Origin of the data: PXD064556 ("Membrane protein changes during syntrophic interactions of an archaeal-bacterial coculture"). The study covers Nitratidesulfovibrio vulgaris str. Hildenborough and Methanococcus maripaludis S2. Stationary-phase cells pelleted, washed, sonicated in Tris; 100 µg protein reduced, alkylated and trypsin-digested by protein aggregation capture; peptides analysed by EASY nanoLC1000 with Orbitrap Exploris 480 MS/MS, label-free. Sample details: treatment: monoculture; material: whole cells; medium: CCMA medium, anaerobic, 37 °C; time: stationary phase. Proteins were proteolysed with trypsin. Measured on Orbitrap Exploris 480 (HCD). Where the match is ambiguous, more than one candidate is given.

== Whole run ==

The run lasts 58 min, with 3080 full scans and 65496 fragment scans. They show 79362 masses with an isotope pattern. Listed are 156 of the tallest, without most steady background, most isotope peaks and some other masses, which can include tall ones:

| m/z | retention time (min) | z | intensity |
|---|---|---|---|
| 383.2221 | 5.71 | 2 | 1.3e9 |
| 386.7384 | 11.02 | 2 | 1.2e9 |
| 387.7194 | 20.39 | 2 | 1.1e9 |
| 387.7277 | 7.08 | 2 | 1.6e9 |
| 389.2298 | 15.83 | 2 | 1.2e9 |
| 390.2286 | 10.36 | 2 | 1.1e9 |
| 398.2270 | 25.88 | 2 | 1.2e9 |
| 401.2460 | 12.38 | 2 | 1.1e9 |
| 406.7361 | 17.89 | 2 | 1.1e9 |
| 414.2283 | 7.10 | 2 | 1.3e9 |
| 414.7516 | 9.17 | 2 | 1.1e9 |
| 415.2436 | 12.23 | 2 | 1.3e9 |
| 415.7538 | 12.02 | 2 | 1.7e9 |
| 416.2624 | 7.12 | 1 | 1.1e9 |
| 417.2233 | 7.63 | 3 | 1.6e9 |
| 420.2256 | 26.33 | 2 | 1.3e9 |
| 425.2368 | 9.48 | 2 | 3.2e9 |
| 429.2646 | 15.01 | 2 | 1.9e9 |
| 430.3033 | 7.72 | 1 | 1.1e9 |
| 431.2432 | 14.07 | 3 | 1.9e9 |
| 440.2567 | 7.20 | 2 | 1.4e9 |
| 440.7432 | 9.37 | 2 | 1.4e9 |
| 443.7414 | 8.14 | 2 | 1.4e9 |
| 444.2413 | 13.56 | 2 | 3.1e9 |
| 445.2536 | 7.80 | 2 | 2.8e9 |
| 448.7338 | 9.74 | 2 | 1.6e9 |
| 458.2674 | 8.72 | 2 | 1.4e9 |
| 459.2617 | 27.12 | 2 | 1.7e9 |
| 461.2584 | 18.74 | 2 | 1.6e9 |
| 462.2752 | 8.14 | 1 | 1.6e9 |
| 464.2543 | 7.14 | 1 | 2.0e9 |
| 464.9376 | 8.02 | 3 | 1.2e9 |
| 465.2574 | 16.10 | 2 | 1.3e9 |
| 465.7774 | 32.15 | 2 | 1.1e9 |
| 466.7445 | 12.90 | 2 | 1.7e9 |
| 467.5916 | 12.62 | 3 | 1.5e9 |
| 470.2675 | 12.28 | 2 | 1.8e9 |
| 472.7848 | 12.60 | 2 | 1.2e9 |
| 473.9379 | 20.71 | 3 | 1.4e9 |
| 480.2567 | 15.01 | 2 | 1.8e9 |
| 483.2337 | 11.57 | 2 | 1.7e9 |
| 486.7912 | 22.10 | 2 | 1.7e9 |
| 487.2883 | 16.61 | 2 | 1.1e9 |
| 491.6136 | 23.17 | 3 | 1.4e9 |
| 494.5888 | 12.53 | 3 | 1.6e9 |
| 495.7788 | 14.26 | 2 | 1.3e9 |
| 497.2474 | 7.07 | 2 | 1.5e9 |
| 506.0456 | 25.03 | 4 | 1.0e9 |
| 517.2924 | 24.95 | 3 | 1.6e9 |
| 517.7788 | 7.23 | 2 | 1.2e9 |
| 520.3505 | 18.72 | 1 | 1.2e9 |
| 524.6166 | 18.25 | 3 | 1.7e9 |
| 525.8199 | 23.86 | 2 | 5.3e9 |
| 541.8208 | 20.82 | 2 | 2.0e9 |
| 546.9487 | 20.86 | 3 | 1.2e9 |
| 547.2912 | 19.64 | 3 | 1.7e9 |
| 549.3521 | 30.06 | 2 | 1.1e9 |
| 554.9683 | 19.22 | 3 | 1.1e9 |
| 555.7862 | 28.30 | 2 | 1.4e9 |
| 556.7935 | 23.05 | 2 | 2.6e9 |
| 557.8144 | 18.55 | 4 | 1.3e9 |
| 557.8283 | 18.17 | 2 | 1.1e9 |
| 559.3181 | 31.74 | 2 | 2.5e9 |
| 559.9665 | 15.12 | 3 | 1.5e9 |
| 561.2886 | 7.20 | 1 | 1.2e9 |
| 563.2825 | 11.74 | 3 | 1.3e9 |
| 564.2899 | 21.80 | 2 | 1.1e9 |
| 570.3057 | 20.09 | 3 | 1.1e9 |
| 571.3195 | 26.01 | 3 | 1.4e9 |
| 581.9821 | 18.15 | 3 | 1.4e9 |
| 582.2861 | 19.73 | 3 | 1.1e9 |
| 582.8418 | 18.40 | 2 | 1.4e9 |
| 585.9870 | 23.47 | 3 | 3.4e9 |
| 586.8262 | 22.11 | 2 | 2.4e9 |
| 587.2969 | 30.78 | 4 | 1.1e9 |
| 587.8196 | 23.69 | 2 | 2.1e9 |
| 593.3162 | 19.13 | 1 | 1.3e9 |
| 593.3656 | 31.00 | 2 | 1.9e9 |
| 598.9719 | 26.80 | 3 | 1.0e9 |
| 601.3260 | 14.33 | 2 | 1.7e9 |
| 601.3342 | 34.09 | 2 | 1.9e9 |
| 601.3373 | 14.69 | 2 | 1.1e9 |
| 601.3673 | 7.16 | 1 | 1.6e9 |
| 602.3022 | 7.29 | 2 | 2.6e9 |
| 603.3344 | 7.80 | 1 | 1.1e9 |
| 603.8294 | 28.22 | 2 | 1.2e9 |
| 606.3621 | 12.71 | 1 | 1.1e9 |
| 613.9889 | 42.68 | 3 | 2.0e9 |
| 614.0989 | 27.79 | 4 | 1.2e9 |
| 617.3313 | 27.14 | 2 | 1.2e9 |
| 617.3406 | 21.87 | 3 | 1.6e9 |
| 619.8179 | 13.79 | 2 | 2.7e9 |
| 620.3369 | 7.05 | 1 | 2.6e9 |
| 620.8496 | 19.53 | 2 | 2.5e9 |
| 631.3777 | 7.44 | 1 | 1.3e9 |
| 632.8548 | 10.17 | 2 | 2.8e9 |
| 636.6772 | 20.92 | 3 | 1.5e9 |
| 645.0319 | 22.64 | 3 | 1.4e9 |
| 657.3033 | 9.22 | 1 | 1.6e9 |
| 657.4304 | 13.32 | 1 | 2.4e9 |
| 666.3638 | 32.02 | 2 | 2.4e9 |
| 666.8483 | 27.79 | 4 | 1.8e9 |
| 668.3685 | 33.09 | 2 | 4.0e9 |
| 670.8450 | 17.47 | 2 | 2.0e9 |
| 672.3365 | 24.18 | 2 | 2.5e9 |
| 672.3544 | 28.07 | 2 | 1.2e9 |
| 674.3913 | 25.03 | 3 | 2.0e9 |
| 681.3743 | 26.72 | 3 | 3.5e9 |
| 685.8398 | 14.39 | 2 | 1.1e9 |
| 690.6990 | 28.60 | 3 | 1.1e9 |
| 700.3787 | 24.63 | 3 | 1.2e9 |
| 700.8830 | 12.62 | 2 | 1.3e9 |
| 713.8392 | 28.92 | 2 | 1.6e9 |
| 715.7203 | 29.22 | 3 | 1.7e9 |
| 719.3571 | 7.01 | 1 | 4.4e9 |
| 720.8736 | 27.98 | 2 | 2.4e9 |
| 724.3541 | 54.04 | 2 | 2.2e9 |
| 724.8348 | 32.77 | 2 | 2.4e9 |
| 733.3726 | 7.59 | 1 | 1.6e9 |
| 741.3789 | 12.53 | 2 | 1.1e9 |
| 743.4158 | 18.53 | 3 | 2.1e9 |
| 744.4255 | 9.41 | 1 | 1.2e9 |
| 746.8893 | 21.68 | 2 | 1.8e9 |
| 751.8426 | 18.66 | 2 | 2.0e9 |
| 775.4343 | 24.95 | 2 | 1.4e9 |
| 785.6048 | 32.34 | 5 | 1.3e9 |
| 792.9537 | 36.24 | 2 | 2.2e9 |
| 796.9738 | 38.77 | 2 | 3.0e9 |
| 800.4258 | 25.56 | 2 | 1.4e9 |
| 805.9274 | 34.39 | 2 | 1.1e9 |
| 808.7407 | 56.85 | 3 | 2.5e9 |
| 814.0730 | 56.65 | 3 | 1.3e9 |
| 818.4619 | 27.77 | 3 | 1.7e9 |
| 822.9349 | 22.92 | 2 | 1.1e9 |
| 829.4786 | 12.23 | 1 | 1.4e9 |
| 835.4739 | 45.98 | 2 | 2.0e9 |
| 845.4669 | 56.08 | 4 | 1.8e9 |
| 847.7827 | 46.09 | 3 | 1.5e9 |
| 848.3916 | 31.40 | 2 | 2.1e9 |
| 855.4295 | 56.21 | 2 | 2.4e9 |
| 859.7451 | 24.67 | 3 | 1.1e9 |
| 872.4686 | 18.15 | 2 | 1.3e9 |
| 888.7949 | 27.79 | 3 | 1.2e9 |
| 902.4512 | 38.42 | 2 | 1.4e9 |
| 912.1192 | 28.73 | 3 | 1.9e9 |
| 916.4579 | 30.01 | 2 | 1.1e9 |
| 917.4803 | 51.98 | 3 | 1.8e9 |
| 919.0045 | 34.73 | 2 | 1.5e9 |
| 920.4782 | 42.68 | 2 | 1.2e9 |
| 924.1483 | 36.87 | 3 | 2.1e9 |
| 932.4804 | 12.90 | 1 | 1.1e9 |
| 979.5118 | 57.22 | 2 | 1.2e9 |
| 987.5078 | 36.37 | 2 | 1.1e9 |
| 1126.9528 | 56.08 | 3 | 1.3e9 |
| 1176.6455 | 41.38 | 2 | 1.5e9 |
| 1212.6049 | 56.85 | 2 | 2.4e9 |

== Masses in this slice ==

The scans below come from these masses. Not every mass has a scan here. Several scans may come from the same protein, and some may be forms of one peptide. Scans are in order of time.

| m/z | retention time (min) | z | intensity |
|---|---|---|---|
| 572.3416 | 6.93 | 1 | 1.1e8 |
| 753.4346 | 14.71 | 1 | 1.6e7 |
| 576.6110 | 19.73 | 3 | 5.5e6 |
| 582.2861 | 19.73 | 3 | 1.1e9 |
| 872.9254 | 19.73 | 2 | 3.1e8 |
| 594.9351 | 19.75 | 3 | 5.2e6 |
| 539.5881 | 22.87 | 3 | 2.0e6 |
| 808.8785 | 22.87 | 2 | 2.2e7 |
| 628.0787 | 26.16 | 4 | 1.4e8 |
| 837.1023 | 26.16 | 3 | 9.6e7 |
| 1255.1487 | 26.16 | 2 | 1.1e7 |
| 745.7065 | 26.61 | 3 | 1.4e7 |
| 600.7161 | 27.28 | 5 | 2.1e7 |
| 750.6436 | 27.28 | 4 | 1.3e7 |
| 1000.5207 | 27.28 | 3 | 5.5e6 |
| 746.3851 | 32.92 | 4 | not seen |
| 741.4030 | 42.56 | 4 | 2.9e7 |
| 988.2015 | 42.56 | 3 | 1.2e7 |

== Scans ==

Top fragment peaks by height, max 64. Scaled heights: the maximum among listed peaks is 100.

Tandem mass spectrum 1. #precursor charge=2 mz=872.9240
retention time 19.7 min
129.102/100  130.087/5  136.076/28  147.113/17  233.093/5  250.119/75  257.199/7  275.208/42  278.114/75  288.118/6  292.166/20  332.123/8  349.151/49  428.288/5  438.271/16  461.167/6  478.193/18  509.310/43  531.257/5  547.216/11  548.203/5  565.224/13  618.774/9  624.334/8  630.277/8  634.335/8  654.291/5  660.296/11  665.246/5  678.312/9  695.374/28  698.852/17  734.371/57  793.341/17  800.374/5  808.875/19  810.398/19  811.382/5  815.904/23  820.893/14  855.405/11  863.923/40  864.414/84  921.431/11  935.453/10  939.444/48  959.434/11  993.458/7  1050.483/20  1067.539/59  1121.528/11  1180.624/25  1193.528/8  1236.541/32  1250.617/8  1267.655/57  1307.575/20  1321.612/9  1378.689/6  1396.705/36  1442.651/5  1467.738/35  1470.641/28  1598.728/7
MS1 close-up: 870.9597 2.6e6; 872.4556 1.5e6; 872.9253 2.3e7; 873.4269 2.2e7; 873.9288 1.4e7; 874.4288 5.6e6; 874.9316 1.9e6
ID: NYAESLKEDADAYKK
Confidence in the match: 99%
Source protein: Large ribosomal subunit protein uL18 (rpl18, Q6LXD4)
Ions assigned: 129.10: y1-H2O, 130.09: y1-NH3, 136.08: imm(Y), 147.11: y1, 250.12: a2, 257.20: y2-H2O, 275.21: y2, 278.11: b2, 288.12: AES internal, 292.17: YK internal, 332.12: b3-NH3, 349.15: b3, 438.27: y3, 461.17: b4-NH3, 478.19: b4, 509.31: y4, 547.22: b5-H2O, 548.20: b5-NH3, 565.22: b5, 618.77: b11++, 624.33: y5, 634.34: y11++, 654.29: b12++, 660.30: b6-H2O, 678.31: b6, 695.37: y6, 698.85: y12++, 734.37: y13++, 810.40: y7, 815.90: y14++, 863.92: prec-H2O++, 864.41: prec-NH3++, 921.43: y8-H2O, 935.45: b8, 939.44: y8, 1050.48: b9, 1067.54: y9, 1180.62: y10, 1236.54: b11, 1267.66: y11, 1307.58: b12, 1378.69: y12-H2O, 1396.71: y12, 1442.65: a13, 1467.74: y13, 1470.64: b13, 1598.73: b14

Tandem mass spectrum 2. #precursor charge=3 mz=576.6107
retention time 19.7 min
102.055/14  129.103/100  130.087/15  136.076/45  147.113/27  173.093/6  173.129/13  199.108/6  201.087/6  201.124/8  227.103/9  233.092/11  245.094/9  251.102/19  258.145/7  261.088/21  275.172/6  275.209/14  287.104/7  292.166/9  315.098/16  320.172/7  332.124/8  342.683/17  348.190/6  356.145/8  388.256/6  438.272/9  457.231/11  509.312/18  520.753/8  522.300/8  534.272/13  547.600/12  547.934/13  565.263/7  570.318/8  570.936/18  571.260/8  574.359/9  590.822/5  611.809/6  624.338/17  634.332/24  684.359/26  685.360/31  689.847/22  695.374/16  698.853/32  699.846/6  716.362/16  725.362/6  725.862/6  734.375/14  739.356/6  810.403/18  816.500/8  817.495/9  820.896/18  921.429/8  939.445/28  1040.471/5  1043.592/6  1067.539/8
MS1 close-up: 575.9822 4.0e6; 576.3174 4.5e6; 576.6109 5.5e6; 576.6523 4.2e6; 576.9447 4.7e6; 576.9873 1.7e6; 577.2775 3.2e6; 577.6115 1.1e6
Against scan 1, the neutral mass is about 17.02 Da lighter. Recurring here: that scan's y5, y6, y7, y8, y9, y11++, y12++ and y13++. Shifted by that mass: that scan's b2 to 261.09, b3 to 332.12.
ID: N[Ammonia-loss]YAESLKEDADAYKK
Confidence in the match: 75%
Source protein: Large ribosomal subunit protein uL18 (rpl18, Q6LXD4), if the peptide is right
Ions assigned: 102.06: imm(E), 129.10: y1-H2O, 130.09: y1-NH3, 136.08: imm(Y), 147.11: y1, 173.09: AE-CO internal, 173.13: SL-CO internal, 201.09: AE internal, 201.12: SL internal, 233.09: a2, 258.15: KE internal, 261.09: b2, 275.21: y2, 292.17: YK internal, 315.10: b3-NH3, 332.12: b3, 348.19: y6++, 438.27: y3, 509.31: y4, 534.27: y9++, 570.94: prec-NH3+++, 624.34: y5, 634.33: y11++, 689.85: y12-H2O++, 695.37: y6, 698.85: y12++, 725.36: y13-H2O++, 725.86: y13-NH3++, 734.38: y13++, 810.40: y7, 921.43: y8-H2O, 939.45: y8, 1067.54: y9

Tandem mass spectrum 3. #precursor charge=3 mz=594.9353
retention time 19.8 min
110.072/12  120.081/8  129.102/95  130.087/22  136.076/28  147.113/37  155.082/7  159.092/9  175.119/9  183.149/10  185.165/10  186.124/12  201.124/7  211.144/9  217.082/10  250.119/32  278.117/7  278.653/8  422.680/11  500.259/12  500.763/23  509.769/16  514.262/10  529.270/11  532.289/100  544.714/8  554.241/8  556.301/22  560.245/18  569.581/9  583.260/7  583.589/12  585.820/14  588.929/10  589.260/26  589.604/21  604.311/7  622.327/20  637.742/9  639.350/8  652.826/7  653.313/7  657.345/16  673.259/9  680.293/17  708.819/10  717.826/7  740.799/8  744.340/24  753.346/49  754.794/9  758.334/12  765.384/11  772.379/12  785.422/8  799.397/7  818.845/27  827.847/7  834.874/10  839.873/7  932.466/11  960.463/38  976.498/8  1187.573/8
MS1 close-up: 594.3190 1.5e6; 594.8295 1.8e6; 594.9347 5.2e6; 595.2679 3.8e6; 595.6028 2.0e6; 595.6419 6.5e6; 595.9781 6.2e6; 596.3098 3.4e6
Compared with scan 1, the neutral mass is about 37.95 Da heavier. Recurring here: that scan's b2 and y1. Shifted by that mass, divided by the ion's charge: scan 1's b11++ to 637.74, b12++ to 673.26, y11++ to 653.31, y12++ to 717.83, y13++ to 753.35.
ID: NYAESLKEDADAYKK and a calcium ion in place of two protons (+37.947 Da), position not fixed by the fragments
Confidence in the match: 90%
Source protein: Large ribosomal subunit protein uL18 (rpl18, Q6LXD4)
Ions assigned: 129.10: y1-H2O, 130.09: y1-NH3, 136.08: imm(Y), 147.11: y1, 250.12: a2, 278.12: b2, 544.71: b9++, 588.93: prec-H2O+++, 589.26: prec-NH3+++, 637.74: b11++, 653.31: y11++, 673.26: b12++, 708.82: y12-H2O++, 717.83: y12++, 744.34: y13-H2O++, 753.35: y13++, 754.79: b13++, 818.85: b14++, 834.87: y14++

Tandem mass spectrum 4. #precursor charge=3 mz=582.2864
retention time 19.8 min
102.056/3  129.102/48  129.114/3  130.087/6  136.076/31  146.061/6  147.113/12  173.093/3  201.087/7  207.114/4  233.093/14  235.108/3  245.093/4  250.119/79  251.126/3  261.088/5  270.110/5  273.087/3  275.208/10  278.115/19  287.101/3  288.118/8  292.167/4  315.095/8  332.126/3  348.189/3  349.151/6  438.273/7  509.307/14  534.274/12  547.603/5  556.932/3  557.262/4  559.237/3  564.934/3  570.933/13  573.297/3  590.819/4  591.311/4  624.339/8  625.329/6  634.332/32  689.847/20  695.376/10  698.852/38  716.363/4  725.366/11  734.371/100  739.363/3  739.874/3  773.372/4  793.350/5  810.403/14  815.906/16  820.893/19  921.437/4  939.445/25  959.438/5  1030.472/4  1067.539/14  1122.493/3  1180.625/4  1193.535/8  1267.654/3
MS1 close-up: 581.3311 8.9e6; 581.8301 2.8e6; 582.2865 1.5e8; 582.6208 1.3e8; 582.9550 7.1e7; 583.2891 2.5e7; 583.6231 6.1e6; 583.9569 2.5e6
The same neutral mass as scan 1, at another charge and at about the same time. Shared peaks include that scan's y8, y9, y10, y11, y11++, y12++, y13++ and y14++.
ID: NYAESLKEDADAYKK
Confidence in the match: 99%
Source protein: Large ribosomal subunit protein uL18 (rpl18, Q6LXD4)
Ions assigned: 102.06: imm(E), 129.10: y1-H2O, 130.09: y1-NH3, 136.08: imm(Y), 147.11: y1, 173.09: AE-CO internal, 201.09: AE internal, 207.11: YA-CO internal, 235.11: YA internal, 250.12: a2, 261.09: b2-NH3, 270.11: AES-H2O internal, 275.21: y2, 278.12: b2, 288.12: AES internal, 292.17: YK internal, 332.13: b3-NH3, 348.19: y6++, 349.15: b3, 438.27: y3, 509.31: y4, 534.27: y9++, 590.82: y10++, 624.34: y5, 625.33: y11-H2O++, 634.33: y11++, 689.85: y12-H2O++, 695.38: y6, 698.85: y12++, 725.37: y13-H2O++, 734.37: y13++, 810.40: y7, 815.91: y14++, 921.44: y8-H2O, 939.45: y8, 1067.54: y9, 1180.63: y10, 1267.65: y11

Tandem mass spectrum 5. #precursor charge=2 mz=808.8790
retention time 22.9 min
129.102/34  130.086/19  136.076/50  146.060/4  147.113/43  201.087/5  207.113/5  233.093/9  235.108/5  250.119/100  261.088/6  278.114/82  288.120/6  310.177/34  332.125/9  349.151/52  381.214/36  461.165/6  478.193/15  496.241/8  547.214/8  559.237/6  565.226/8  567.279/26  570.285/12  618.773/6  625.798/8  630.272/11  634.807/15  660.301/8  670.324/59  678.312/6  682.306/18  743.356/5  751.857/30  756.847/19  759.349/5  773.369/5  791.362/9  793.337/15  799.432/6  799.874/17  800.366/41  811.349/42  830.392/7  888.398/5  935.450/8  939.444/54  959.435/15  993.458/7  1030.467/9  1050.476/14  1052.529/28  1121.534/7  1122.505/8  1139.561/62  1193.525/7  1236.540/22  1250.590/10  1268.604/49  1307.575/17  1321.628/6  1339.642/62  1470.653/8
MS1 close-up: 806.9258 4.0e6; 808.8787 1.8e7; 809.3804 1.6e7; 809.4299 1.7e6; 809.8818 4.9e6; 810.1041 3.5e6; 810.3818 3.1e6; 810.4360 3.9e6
Compared with scan 1, this peptide measures about 128.09 Da lighter. Shared peaks include scan 1's b6, b8, b9, b11, b11++, b12, b13 and y1. Shifted by that mass: that scan's y3 to 310.18 (y2 here), y4 to 381.21 (y3 here), y5 to 496.24 (y4 here), y6 to 567.28 (y5 here), y7 to 682.31 (y6 here).
ID: NYAESLKEDADAYK
Confidence in the match: 99%
Source protein: Large ribosomal subunit protein uL18 (rpl18, Q6LXD4)
Ions assigned: 129.10: y1-H2O, 130.09: y1-NH3, 136.08: imm(Y), 147.11: y1, 201.09: AE internal, 207.11: YA-CO internal, 235.11: YA internal, 250.12: a2, 261.09: b2-NH3, 278.11: b2, 288.12: AES internal, 310.18: y2, 332.13: b3-NH3, 349.15: b3, 381.21: y3, 461.17: b4-NH3, 478.19: b4, 496.24: y4, 547.21: b5-H2O, 565.23: b5, 567.28: y5, 570.29: y10++, 618.77: b11++, 625.80: y11-H2O++, 634.81: y11++, 660.30: b6-H2O, 670.32: y12++, 678.31: b6, 682.31: y6, 751.86: y13++, 793.34: y7-H2O, 799.87: prec-H2O++, 800.37: prec-NH3++, 811.35: y7, 935.45: b8, 939.44: y8, 1050.48: b9, 1052.53: y9, 1139.56: y10, 1236.54: b11, 1250.59: y11-H2O, 1268.60: y11, 1307.58: b12, 1321.63: y12-H2O, 1339.64: y12, 1470.65: b13

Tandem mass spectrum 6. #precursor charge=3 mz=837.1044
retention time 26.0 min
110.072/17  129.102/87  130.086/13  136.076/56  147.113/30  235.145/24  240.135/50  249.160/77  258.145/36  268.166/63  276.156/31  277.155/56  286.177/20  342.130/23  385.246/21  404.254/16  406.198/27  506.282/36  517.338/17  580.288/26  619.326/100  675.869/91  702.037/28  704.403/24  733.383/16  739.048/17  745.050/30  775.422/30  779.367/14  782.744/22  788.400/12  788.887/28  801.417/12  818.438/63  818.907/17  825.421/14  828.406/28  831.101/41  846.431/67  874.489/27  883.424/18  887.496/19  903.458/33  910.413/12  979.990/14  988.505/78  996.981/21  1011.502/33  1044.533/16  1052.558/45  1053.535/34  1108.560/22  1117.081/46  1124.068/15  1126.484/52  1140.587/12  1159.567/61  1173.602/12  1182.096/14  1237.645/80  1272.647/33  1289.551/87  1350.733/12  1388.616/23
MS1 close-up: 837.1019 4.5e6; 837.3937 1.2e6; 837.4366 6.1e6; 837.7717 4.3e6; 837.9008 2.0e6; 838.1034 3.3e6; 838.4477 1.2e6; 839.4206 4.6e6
ID: YLEKGLNPEDLPEHVEELKEK
Confidence in the match: 99%
Source protein: Large ribosomal subunit protein uL18 (rpl18, Q6LXD4)
Ions assigned: 110.07: imm(H), 129.10: y1-H2O, 130.09: y1-NH3, 136.08: imm(Y), 147.11: y1, 249.16: a2, 258.15: y2-H2O, 276.16: y2, 277.16: b2, 342.13: PED internal, 404.25: y3, 406.20: b3, 506.28: y8++, 517.34: y4, 580.29: b10++, 619.33: y10++, 675.87: y11++, 702.04: y18+++, 704.40: b6, 733.38: y12++, 745.05: y19+++, 775.42: y6, 782.74: y20+++, 801.42: b7-NH3, 818.44: b7, 831.10: prec-H2O+++, 846.43: y14++, 874.49: y7, 903.46: y15++, 979.99: y17-NH3++, 988.51: y17++, 996.98: b17++, 1044.53: b9, 1052.56: y18++, 1053.54: b18++, 1108.56: b19-H2O++, 1117.08: y19++, 1140.59: y9, 1159.57: b10, 1182.10: b20++, 1237.65: y10, 1272.65: b11, 1350.73: y11

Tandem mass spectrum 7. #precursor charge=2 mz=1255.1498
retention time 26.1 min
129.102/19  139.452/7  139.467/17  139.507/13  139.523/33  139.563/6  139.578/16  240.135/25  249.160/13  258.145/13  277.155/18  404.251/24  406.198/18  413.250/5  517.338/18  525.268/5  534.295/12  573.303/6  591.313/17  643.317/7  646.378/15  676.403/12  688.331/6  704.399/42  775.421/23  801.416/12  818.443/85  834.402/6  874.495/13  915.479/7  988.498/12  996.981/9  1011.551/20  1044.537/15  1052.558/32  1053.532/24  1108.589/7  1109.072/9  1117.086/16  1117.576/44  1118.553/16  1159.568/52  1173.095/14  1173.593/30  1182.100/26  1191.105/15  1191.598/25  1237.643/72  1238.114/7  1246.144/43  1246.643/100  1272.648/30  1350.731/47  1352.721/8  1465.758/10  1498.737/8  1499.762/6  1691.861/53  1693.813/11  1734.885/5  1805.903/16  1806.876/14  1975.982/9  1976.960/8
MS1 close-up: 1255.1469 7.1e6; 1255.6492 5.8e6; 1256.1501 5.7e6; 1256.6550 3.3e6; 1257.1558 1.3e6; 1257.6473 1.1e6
Same neutral mass as scan 6, in a different charge state and at about the same time. The peaks in common include that scan's y4, y6, y7, y10, y11, y17++, y18++ and y19++.
ID: YLEKGLNPEDLPEHVEELKEK
Confidence in the match: 99%
Source protein: Large ribosomal subunit protein uL18 (rpl18, Q6LXD4)
Ions assigned: 129.10: y1-H2O, 249.16: a2, 258.15: y2-H2O, 277.16: b2, 404.25: y3, 406.20: b3, 413.25: KGLN internal, 517.34: y4, 534.30: b4, 573.30: b5-H2O, 591.31: b5, 646.38: y5, 676.40: a6, 704.40: b6, 775.42: y6, 801.42: b7-NH3, 818.44: b7, 874.50: y7, 915.48: b8, 988.50: y17++, 996.98: b17++, 1011.55: y8, 1044.54: b9, 1052.56: y18++, 1053.53: b18++, 1109.07: b19-NH3++, 1117.09: y19++, 1117.58: b19++, 1159.57: b10, 1173.10: b20-H2O++, 1173.59: b20-H2O++ isotope, 1182.10: b20++, 1237.64: y10, 1246.14: prec-H2O++, 1246.64: prec-NH3++, 1272.65: b11, 1350.73: y11, 1465.76: y12, 1498.74: b13, 1691.86: y14, 1734.89: b15, 1805.90: y15, 1975.98: y17

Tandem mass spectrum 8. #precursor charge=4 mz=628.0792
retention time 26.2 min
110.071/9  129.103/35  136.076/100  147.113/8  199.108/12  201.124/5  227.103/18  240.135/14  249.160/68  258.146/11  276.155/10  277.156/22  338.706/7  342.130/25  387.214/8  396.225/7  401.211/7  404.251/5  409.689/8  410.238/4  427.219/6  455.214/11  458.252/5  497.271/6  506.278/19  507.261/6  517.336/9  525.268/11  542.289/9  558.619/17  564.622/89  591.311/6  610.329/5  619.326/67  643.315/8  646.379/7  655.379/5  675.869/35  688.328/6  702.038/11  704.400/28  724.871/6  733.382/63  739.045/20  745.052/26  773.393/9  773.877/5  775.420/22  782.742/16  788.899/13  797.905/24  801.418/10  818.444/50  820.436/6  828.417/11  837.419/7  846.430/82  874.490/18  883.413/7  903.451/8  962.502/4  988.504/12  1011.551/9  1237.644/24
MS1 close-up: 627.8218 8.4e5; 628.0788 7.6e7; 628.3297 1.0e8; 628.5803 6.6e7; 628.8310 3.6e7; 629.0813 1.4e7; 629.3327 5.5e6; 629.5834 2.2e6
Same neutral mass as scan 7, at another charge and at about the same time. Recurring here: scan 7's y3, y4, y5, y6, y7, y8, y10 and y17++.
ID: YLEKGLNPEDLPEHVEELKEK
Confidence in the match: 99%
Source protein: Large ribosomal subunit protein uL18 (rpl18, Q6LXD4)
Ions assigned: 110.07: imm(H), 129.10: y1-H2O, 136.08: imm(Y), 147.11: y1, 199.11: PE-CO internal, 227.10: PE internal, 249.16: a2, 258.15: y2-H2O, 276.16: y2, 277.16: b2, 342.13: PED internal, 401.21: b7-NH3++, 404.25: y3, 455.21: PEDL internal, 458.25: b8++, 497.27: y8-H2O++, 506.28: y8++, 517.34: y4, 564.62: y14+++, 591.31: b5, 619.33: y10++, 646.38: y5, 675.87: y11++, 702.04: y18+++, 704.40: b6, 724.87: y12-NH3++, 733.38: y12++, 745.05: y19+++, 775.42: y6, 782.74: y20+++, 788.90: y13-H2O++, 797.91: y13++, 801.42: b7-NH3, 818.44: b7, 837.42: y14-H2O++, 846.43: y14++, 874.49: y7, 903.45: y15++, 988.50: y17++, 1011.55: y8, 1237.64: y10

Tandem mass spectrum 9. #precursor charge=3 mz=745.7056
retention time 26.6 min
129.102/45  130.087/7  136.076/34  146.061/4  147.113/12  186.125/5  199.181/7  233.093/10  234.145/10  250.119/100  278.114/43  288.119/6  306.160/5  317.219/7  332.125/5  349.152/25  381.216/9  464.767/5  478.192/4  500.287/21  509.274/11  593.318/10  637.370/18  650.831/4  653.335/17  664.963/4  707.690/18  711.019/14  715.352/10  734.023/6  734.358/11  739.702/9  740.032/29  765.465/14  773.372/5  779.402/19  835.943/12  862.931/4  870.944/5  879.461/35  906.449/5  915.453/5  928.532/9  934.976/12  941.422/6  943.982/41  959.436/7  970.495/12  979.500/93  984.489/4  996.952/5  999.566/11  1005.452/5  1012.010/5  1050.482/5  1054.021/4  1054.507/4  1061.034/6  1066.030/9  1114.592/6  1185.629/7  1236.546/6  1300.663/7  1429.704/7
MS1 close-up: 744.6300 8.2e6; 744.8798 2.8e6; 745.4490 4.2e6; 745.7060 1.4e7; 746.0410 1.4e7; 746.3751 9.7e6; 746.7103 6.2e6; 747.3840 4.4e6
Compared with scan 4, the neutral mass is about 490.26 Da heavier. The peaks in common include that scan's b2, b3 and y1. Shifted by that mass: scan 4's y2 to 765.47 (y6 here), y3 to 928.53 (y7 here), y4 to 999.57 (y8 here), y5 to 1114.59 (y9 here), y6 to 1185.63 (y10 here).
ID: NYAESLKEDADAYKKQFSK
Confidence in the match: 99%
Source protein: Large ribosomal subunit protein uL18 (rpl18, Q6LXD4)
Ions assigned: 129.10: y1-H2O, 130.09: y1-NH3, 136.08: imm(Y), 147.11: y1, 234.15: y2, 250.12: a2, 278.11: b2, 288.12: AES internal, 332.13: b3-NH3, 349.15: b3, 381.22: y3, 464.77: y7++, 478.19: b4, 500.29: y8++, 509.27: y4, 593.32: y10++, 637.37: y5, 650.83: y11++, 653.34: y17+++, 707.69: y18+++, 715.35: y12++, 739.70: prec-H2O+++, 740.03: prec-NH3+++, 765.47: y6, 779.40: y13++, 835.94: y14++, 870.94: y15-NH3++, 879.46: y15++, 928.53: y7, 934.98: y16-H2O++, 943.98: y16++, 970.50: y17-H2O++, 979.50: y17++, 999.57: y8, 1050.48: b9, 1061.03: y18++, 1114.59: y9, 1185.63: y10, 1236.55: b11, 1300.66: y11, 1429.70: y12

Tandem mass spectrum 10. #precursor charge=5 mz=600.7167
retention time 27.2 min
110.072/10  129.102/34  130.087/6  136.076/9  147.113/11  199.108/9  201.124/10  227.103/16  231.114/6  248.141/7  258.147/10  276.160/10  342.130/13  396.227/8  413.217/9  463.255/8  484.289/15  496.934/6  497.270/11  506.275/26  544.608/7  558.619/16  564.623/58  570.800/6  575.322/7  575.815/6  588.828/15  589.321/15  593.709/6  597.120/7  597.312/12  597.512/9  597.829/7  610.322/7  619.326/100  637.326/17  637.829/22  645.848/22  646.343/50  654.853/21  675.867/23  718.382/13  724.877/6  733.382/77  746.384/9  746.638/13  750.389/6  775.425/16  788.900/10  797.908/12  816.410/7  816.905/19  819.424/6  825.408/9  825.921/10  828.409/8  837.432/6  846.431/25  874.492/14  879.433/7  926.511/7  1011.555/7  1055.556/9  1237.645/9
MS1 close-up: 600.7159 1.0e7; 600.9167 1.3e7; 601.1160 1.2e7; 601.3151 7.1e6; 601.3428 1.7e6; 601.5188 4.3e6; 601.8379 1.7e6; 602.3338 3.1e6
Against scan 6, the neutral mass is about 490.26 Da heavier. Recurring here: scan 6's y6, y7, y8++, y10, y10++, y11++, y12++ and y14++. Shifted by that mass, divided by the ion's charge: that scan's b10++ to 825.41 (b14++ here).
ID: QFSKYLEKGLNPEDLPEHVEELKEK
Confidence in the match: 99%
Source protein: Large ribosomal subunit protein uL18 (rpl18, Q6LXD4)
Ions assigned: 110.07: imm(H), 129.10: y1-H2O, 130.09: y1-NH3, 136.08: imm(Y), 147.11: y1, 199.11: PE-CO internal, 227.10: PE internal, 248.14: a2, 258.15: y2-H2O, 276.16: y2, 342.13: PED internal, 413.22: y10+++, 497.27: y8-H2O++, 506.28: y8++, 564.62: y14+++, 570.80: y9++, 588.83: b10-H2O++, 589.32: b10-NH3++, 597.12: prec-H2O^5, 597.31: prec-NH3^5, 597.51: prec-NH3^5 isotope, 597.83: b10++, 610.32: y10-H2O++, 619.33: y10++, 645.85: b11-H2O++, 646.34: b11-NH3++, 654.85: b11++, 675.87: y11++, 724.88: y12-NH3++, 733.38: y12++, 750.39: b6-NH3, 775.43: y6, 788.90: y13-H2O++, 797.91: y13++, 816.41: b14-H2O++, 816.91: b14-NH3++, 825.41: b14++, 828.41: b21+++, 837.43: y14-H2O++, 846.43: y14++, 874.49: y7, 879.43: b7-NH3, 1011.56: y8, 1237.65: y10

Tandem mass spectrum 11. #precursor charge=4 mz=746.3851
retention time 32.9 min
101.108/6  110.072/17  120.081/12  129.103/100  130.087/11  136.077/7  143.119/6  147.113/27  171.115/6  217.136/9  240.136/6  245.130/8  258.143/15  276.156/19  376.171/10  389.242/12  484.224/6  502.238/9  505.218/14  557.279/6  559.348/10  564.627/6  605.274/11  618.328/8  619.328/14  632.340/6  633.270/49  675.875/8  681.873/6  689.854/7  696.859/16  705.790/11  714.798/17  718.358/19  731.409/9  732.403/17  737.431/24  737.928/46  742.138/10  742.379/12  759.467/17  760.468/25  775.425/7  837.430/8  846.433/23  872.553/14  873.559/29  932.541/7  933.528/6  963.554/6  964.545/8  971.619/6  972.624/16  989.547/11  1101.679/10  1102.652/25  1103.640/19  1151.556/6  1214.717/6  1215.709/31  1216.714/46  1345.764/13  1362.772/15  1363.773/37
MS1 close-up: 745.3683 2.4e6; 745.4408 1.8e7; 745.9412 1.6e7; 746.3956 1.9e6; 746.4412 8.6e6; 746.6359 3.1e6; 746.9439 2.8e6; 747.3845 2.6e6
Relative to scan 10, the neutral mass is about 17.04 Da lighter. Recurring here: scan 10's y1, y2, y6, y10++, y11++, y14++ and y14+++.
ID: [Gln->pyro-Glu]-QFSKYLEKGLNPEDLPEHVEELKEK
Confidence in the match: 90%
Source protein: Large ribosomal subunit protein uL18 (rpl18, Q6LXD4)
Ions assigned: 101.11: imm(K), 110.07: imm(H), 120.08: imm(F), 129.10: y1-H2O, 130.09: y1-NH3, 136.08: imm(Y), 147.11: y1, 258.14: y2-H2O, 276.16: y2, 564.63: y14+++, 619.33: y10++, 675.88: y11++, 742.14: prec-NH3++++, 775.43: y6, 837.43: y14-H2O++, 846.43: y14++
Likely interfering peptide: KFNEVISLGLLEK [z=2] - 389.24: y3, 559.35: y5, 618.33: b5, 731.41: b6, 759.47: y7, 872.55: y8, 971.62: y9, 1214.72: b11

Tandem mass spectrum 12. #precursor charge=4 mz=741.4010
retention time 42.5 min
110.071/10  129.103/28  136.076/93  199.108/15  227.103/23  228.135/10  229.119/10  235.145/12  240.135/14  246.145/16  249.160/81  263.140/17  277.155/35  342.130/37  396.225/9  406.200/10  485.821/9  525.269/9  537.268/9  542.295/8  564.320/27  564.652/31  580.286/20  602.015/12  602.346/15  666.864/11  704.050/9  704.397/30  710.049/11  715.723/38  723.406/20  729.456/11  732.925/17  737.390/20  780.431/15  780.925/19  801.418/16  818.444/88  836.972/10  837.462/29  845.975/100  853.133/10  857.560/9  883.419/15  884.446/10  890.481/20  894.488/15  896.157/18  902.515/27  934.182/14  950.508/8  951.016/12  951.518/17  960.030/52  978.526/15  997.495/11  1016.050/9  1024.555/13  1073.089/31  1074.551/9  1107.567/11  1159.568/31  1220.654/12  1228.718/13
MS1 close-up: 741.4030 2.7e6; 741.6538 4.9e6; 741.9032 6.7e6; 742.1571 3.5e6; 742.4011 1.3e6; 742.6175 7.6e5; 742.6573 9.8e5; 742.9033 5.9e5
Relative to scan 6, this peptide measures about 453.28 Da heavier. Shared peaks include scan 6's b2, b3, b6, b7, b10 and b10++. Moved by the same mass, divided by the ion's charge: scan 6's y2 to 729.46 (y6 here), y6 to 1228.72 (y10 here), y8++ to 732.93 (y12++ here), y10++ to 845.98 (y14++ here), y11++ to 902.52 (y15++ here).
ID: YLEKGLNPEDLPEHVEELKEKILNL
Confidence in the match: 99%
Source protein: Large ribosomal subunit protein uL18 (rpl18, Q6LXD4)
Ions assigned: 110.07: imm(H), 136.08: imm(Y), 199.11: PE-CO internal, 227.10: PE internal, 228.14: y2-H2O, 229.12: y2-NH3, 246.15: y2, 249.16: a2, 277.16: b2, 342.13: PED internal, 406.20: b3, 485.82: y8++, 564.32: y14+++, 564.65: y14+++ isotope, 580.29: b10++, 602.02: y15+++, 602.35: y15+++ isotope, 704.40: b6, 715.72: y18+++, 729.46: y6, 732.93: y12++, 801.42: b7-NH3, 818.44: b7, 836.97: y14-H2O++, 837.46: y14-NH3++, 845.98: y14++, 853.13: y22+++, 896.16: y23+++, 902.52: y15++, 951.02: y16-H2O++, 951.52: y16-NH3++, 960.03: y16++, 1016.05: y17-NH3++, 1024.56: y17++, 1073.09: y18++, 1159.57: b10, 1228.72: y10
Likely interfering peptide: YVIEGALSIKDQF [z=2] - 263.14: b2, 537.27: y4, 737.39: y6, 978.53: y9, 1107.57: y10, 1220.65: y11

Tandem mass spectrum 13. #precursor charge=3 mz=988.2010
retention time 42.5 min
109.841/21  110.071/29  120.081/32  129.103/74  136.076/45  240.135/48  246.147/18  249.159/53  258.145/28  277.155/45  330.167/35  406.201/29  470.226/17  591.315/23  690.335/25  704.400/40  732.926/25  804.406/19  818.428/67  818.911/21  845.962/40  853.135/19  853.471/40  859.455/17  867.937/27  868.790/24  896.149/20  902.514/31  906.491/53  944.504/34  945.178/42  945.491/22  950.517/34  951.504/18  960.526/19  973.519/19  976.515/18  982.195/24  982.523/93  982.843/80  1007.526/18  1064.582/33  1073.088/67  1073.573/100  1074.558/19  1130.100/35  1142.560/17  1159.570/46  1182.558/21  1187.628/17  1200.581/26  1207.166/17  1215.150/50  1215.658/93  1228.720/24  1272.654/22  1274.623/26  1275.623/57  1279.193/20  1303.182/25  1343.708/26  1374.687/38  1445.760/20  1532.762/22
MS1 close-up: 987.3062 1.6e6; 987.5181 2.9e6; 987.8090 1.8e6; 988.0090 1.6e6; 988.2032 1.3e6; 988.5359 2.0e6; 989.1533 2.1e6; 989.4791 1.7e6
The same neutral mass as scan 12, at another charge and at about the same time. The peaks in common include that scan's y2, y10, y12++, y14++, y15++, y18++, y22+++ and y23+++.
ID: YLEKGLNPEDLPEHVEELKEKILNL
Confidence in the match: 90%
Source protein: Large ribosomal subunit protein uL18 (rpl18, Q6LXD4)
Ions assigned: 110.07: imm(H), 136.08: imm(Y), 240.14: EK-H2O internal, 246.15: y2, 249.16: a2, 258.15: EK internal, 277.16: b2, 406.20: b3, 591.32: b5, 704.40: b6, 732.93: y12++, 818.43: b7, 845.96: y14++, 853.14: y22+++, 853.47: y22+++ isotope, 867.94: b15++, 896.15: y23+++, 902.51: y15++, 951.50: y16-NH3++, 982.20: prec-H2O+++, 982.52: prec-NH3+++, 1064.58: y18-NH3++, 1073.09: y18++, 1130.10: y19++, 1159.57: b10, 1215.15: y21++, 1215.66: y21++ isotope, 1228.72: y10, 1272.65: b11, 1279.19: y22++, 1343.71: y23++

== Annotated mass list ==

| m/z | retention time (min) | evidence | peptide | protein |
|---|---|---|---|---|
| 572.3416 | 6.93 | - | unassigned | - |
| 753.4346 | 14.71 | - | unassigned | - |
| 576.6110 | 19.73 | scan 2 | N[Ammonia-loss]YAESLKEDADAYKK (uncertain) | rpl18, if the peptide is right |
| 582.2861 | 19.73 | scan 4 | NYAESLKEDADAYKK | rpl18 |
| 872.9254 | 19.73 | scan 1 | NYAESLKEDADAYKK | rpl18 |
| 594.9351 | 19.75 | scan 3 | NYAESLKEDADAYKK plus a calcium ion in place of two protons (+37.947 Da), site not determined | rpl18 |
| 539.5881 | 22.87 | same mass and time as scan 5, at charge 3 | NYAESLKEDADAYK | rpl18 |
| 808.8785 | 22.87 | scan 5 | NYAESLKEDADAYK | rpl18 |
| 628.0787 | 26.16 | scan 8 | YLEKGLNPEDLPEHVEELKEK | rpl18 |
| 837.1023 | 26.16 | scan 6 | YLEKGLNPEDLPEHVEELKEK | rpl18 |
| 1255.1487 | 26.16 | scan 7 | YLEKGLNPEDLPEHVEELKEK | rpl18 |
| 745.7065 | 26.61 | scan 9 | NYAESLKEDADAYKKQFSK | rpl18 |
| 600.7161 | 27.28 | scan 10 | QFSKYLEKGLNPEDLPEHVEELKEK | rpl18 |
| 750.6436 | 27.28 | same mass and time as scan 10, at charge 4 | QFSKYLEKGLNPEDLPEHVEELKEK | rpl18 |
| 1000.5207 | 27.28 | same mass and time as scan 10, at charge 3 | QFSKYLEKGLNPEDLPEHVEELKEK | rpl18 |
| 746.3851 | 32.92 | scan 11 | [Gln->pyro-Glu]-QFSKYLEKGLNPEDLPEHVEELKEK | rpl18 |
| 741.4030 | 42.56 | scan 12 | YLEKGLNPEDLPEHVEELKEKILNL | rpl18 |
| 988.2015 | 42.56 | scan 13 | YLEKGLNPEDLPEHVEELKEKILNL | rpl18 |

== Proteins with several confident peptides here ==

- Scans 1, 3, 4, 5, 6, 7, 8, 9, 10, 11, 12 and 13: 6 peptides of Large ribosomal subunit protein uL18 (rpl18, Q6LXD4). These scans cover residues 150-193 of its 193 residues. Scan 2 may belong here too.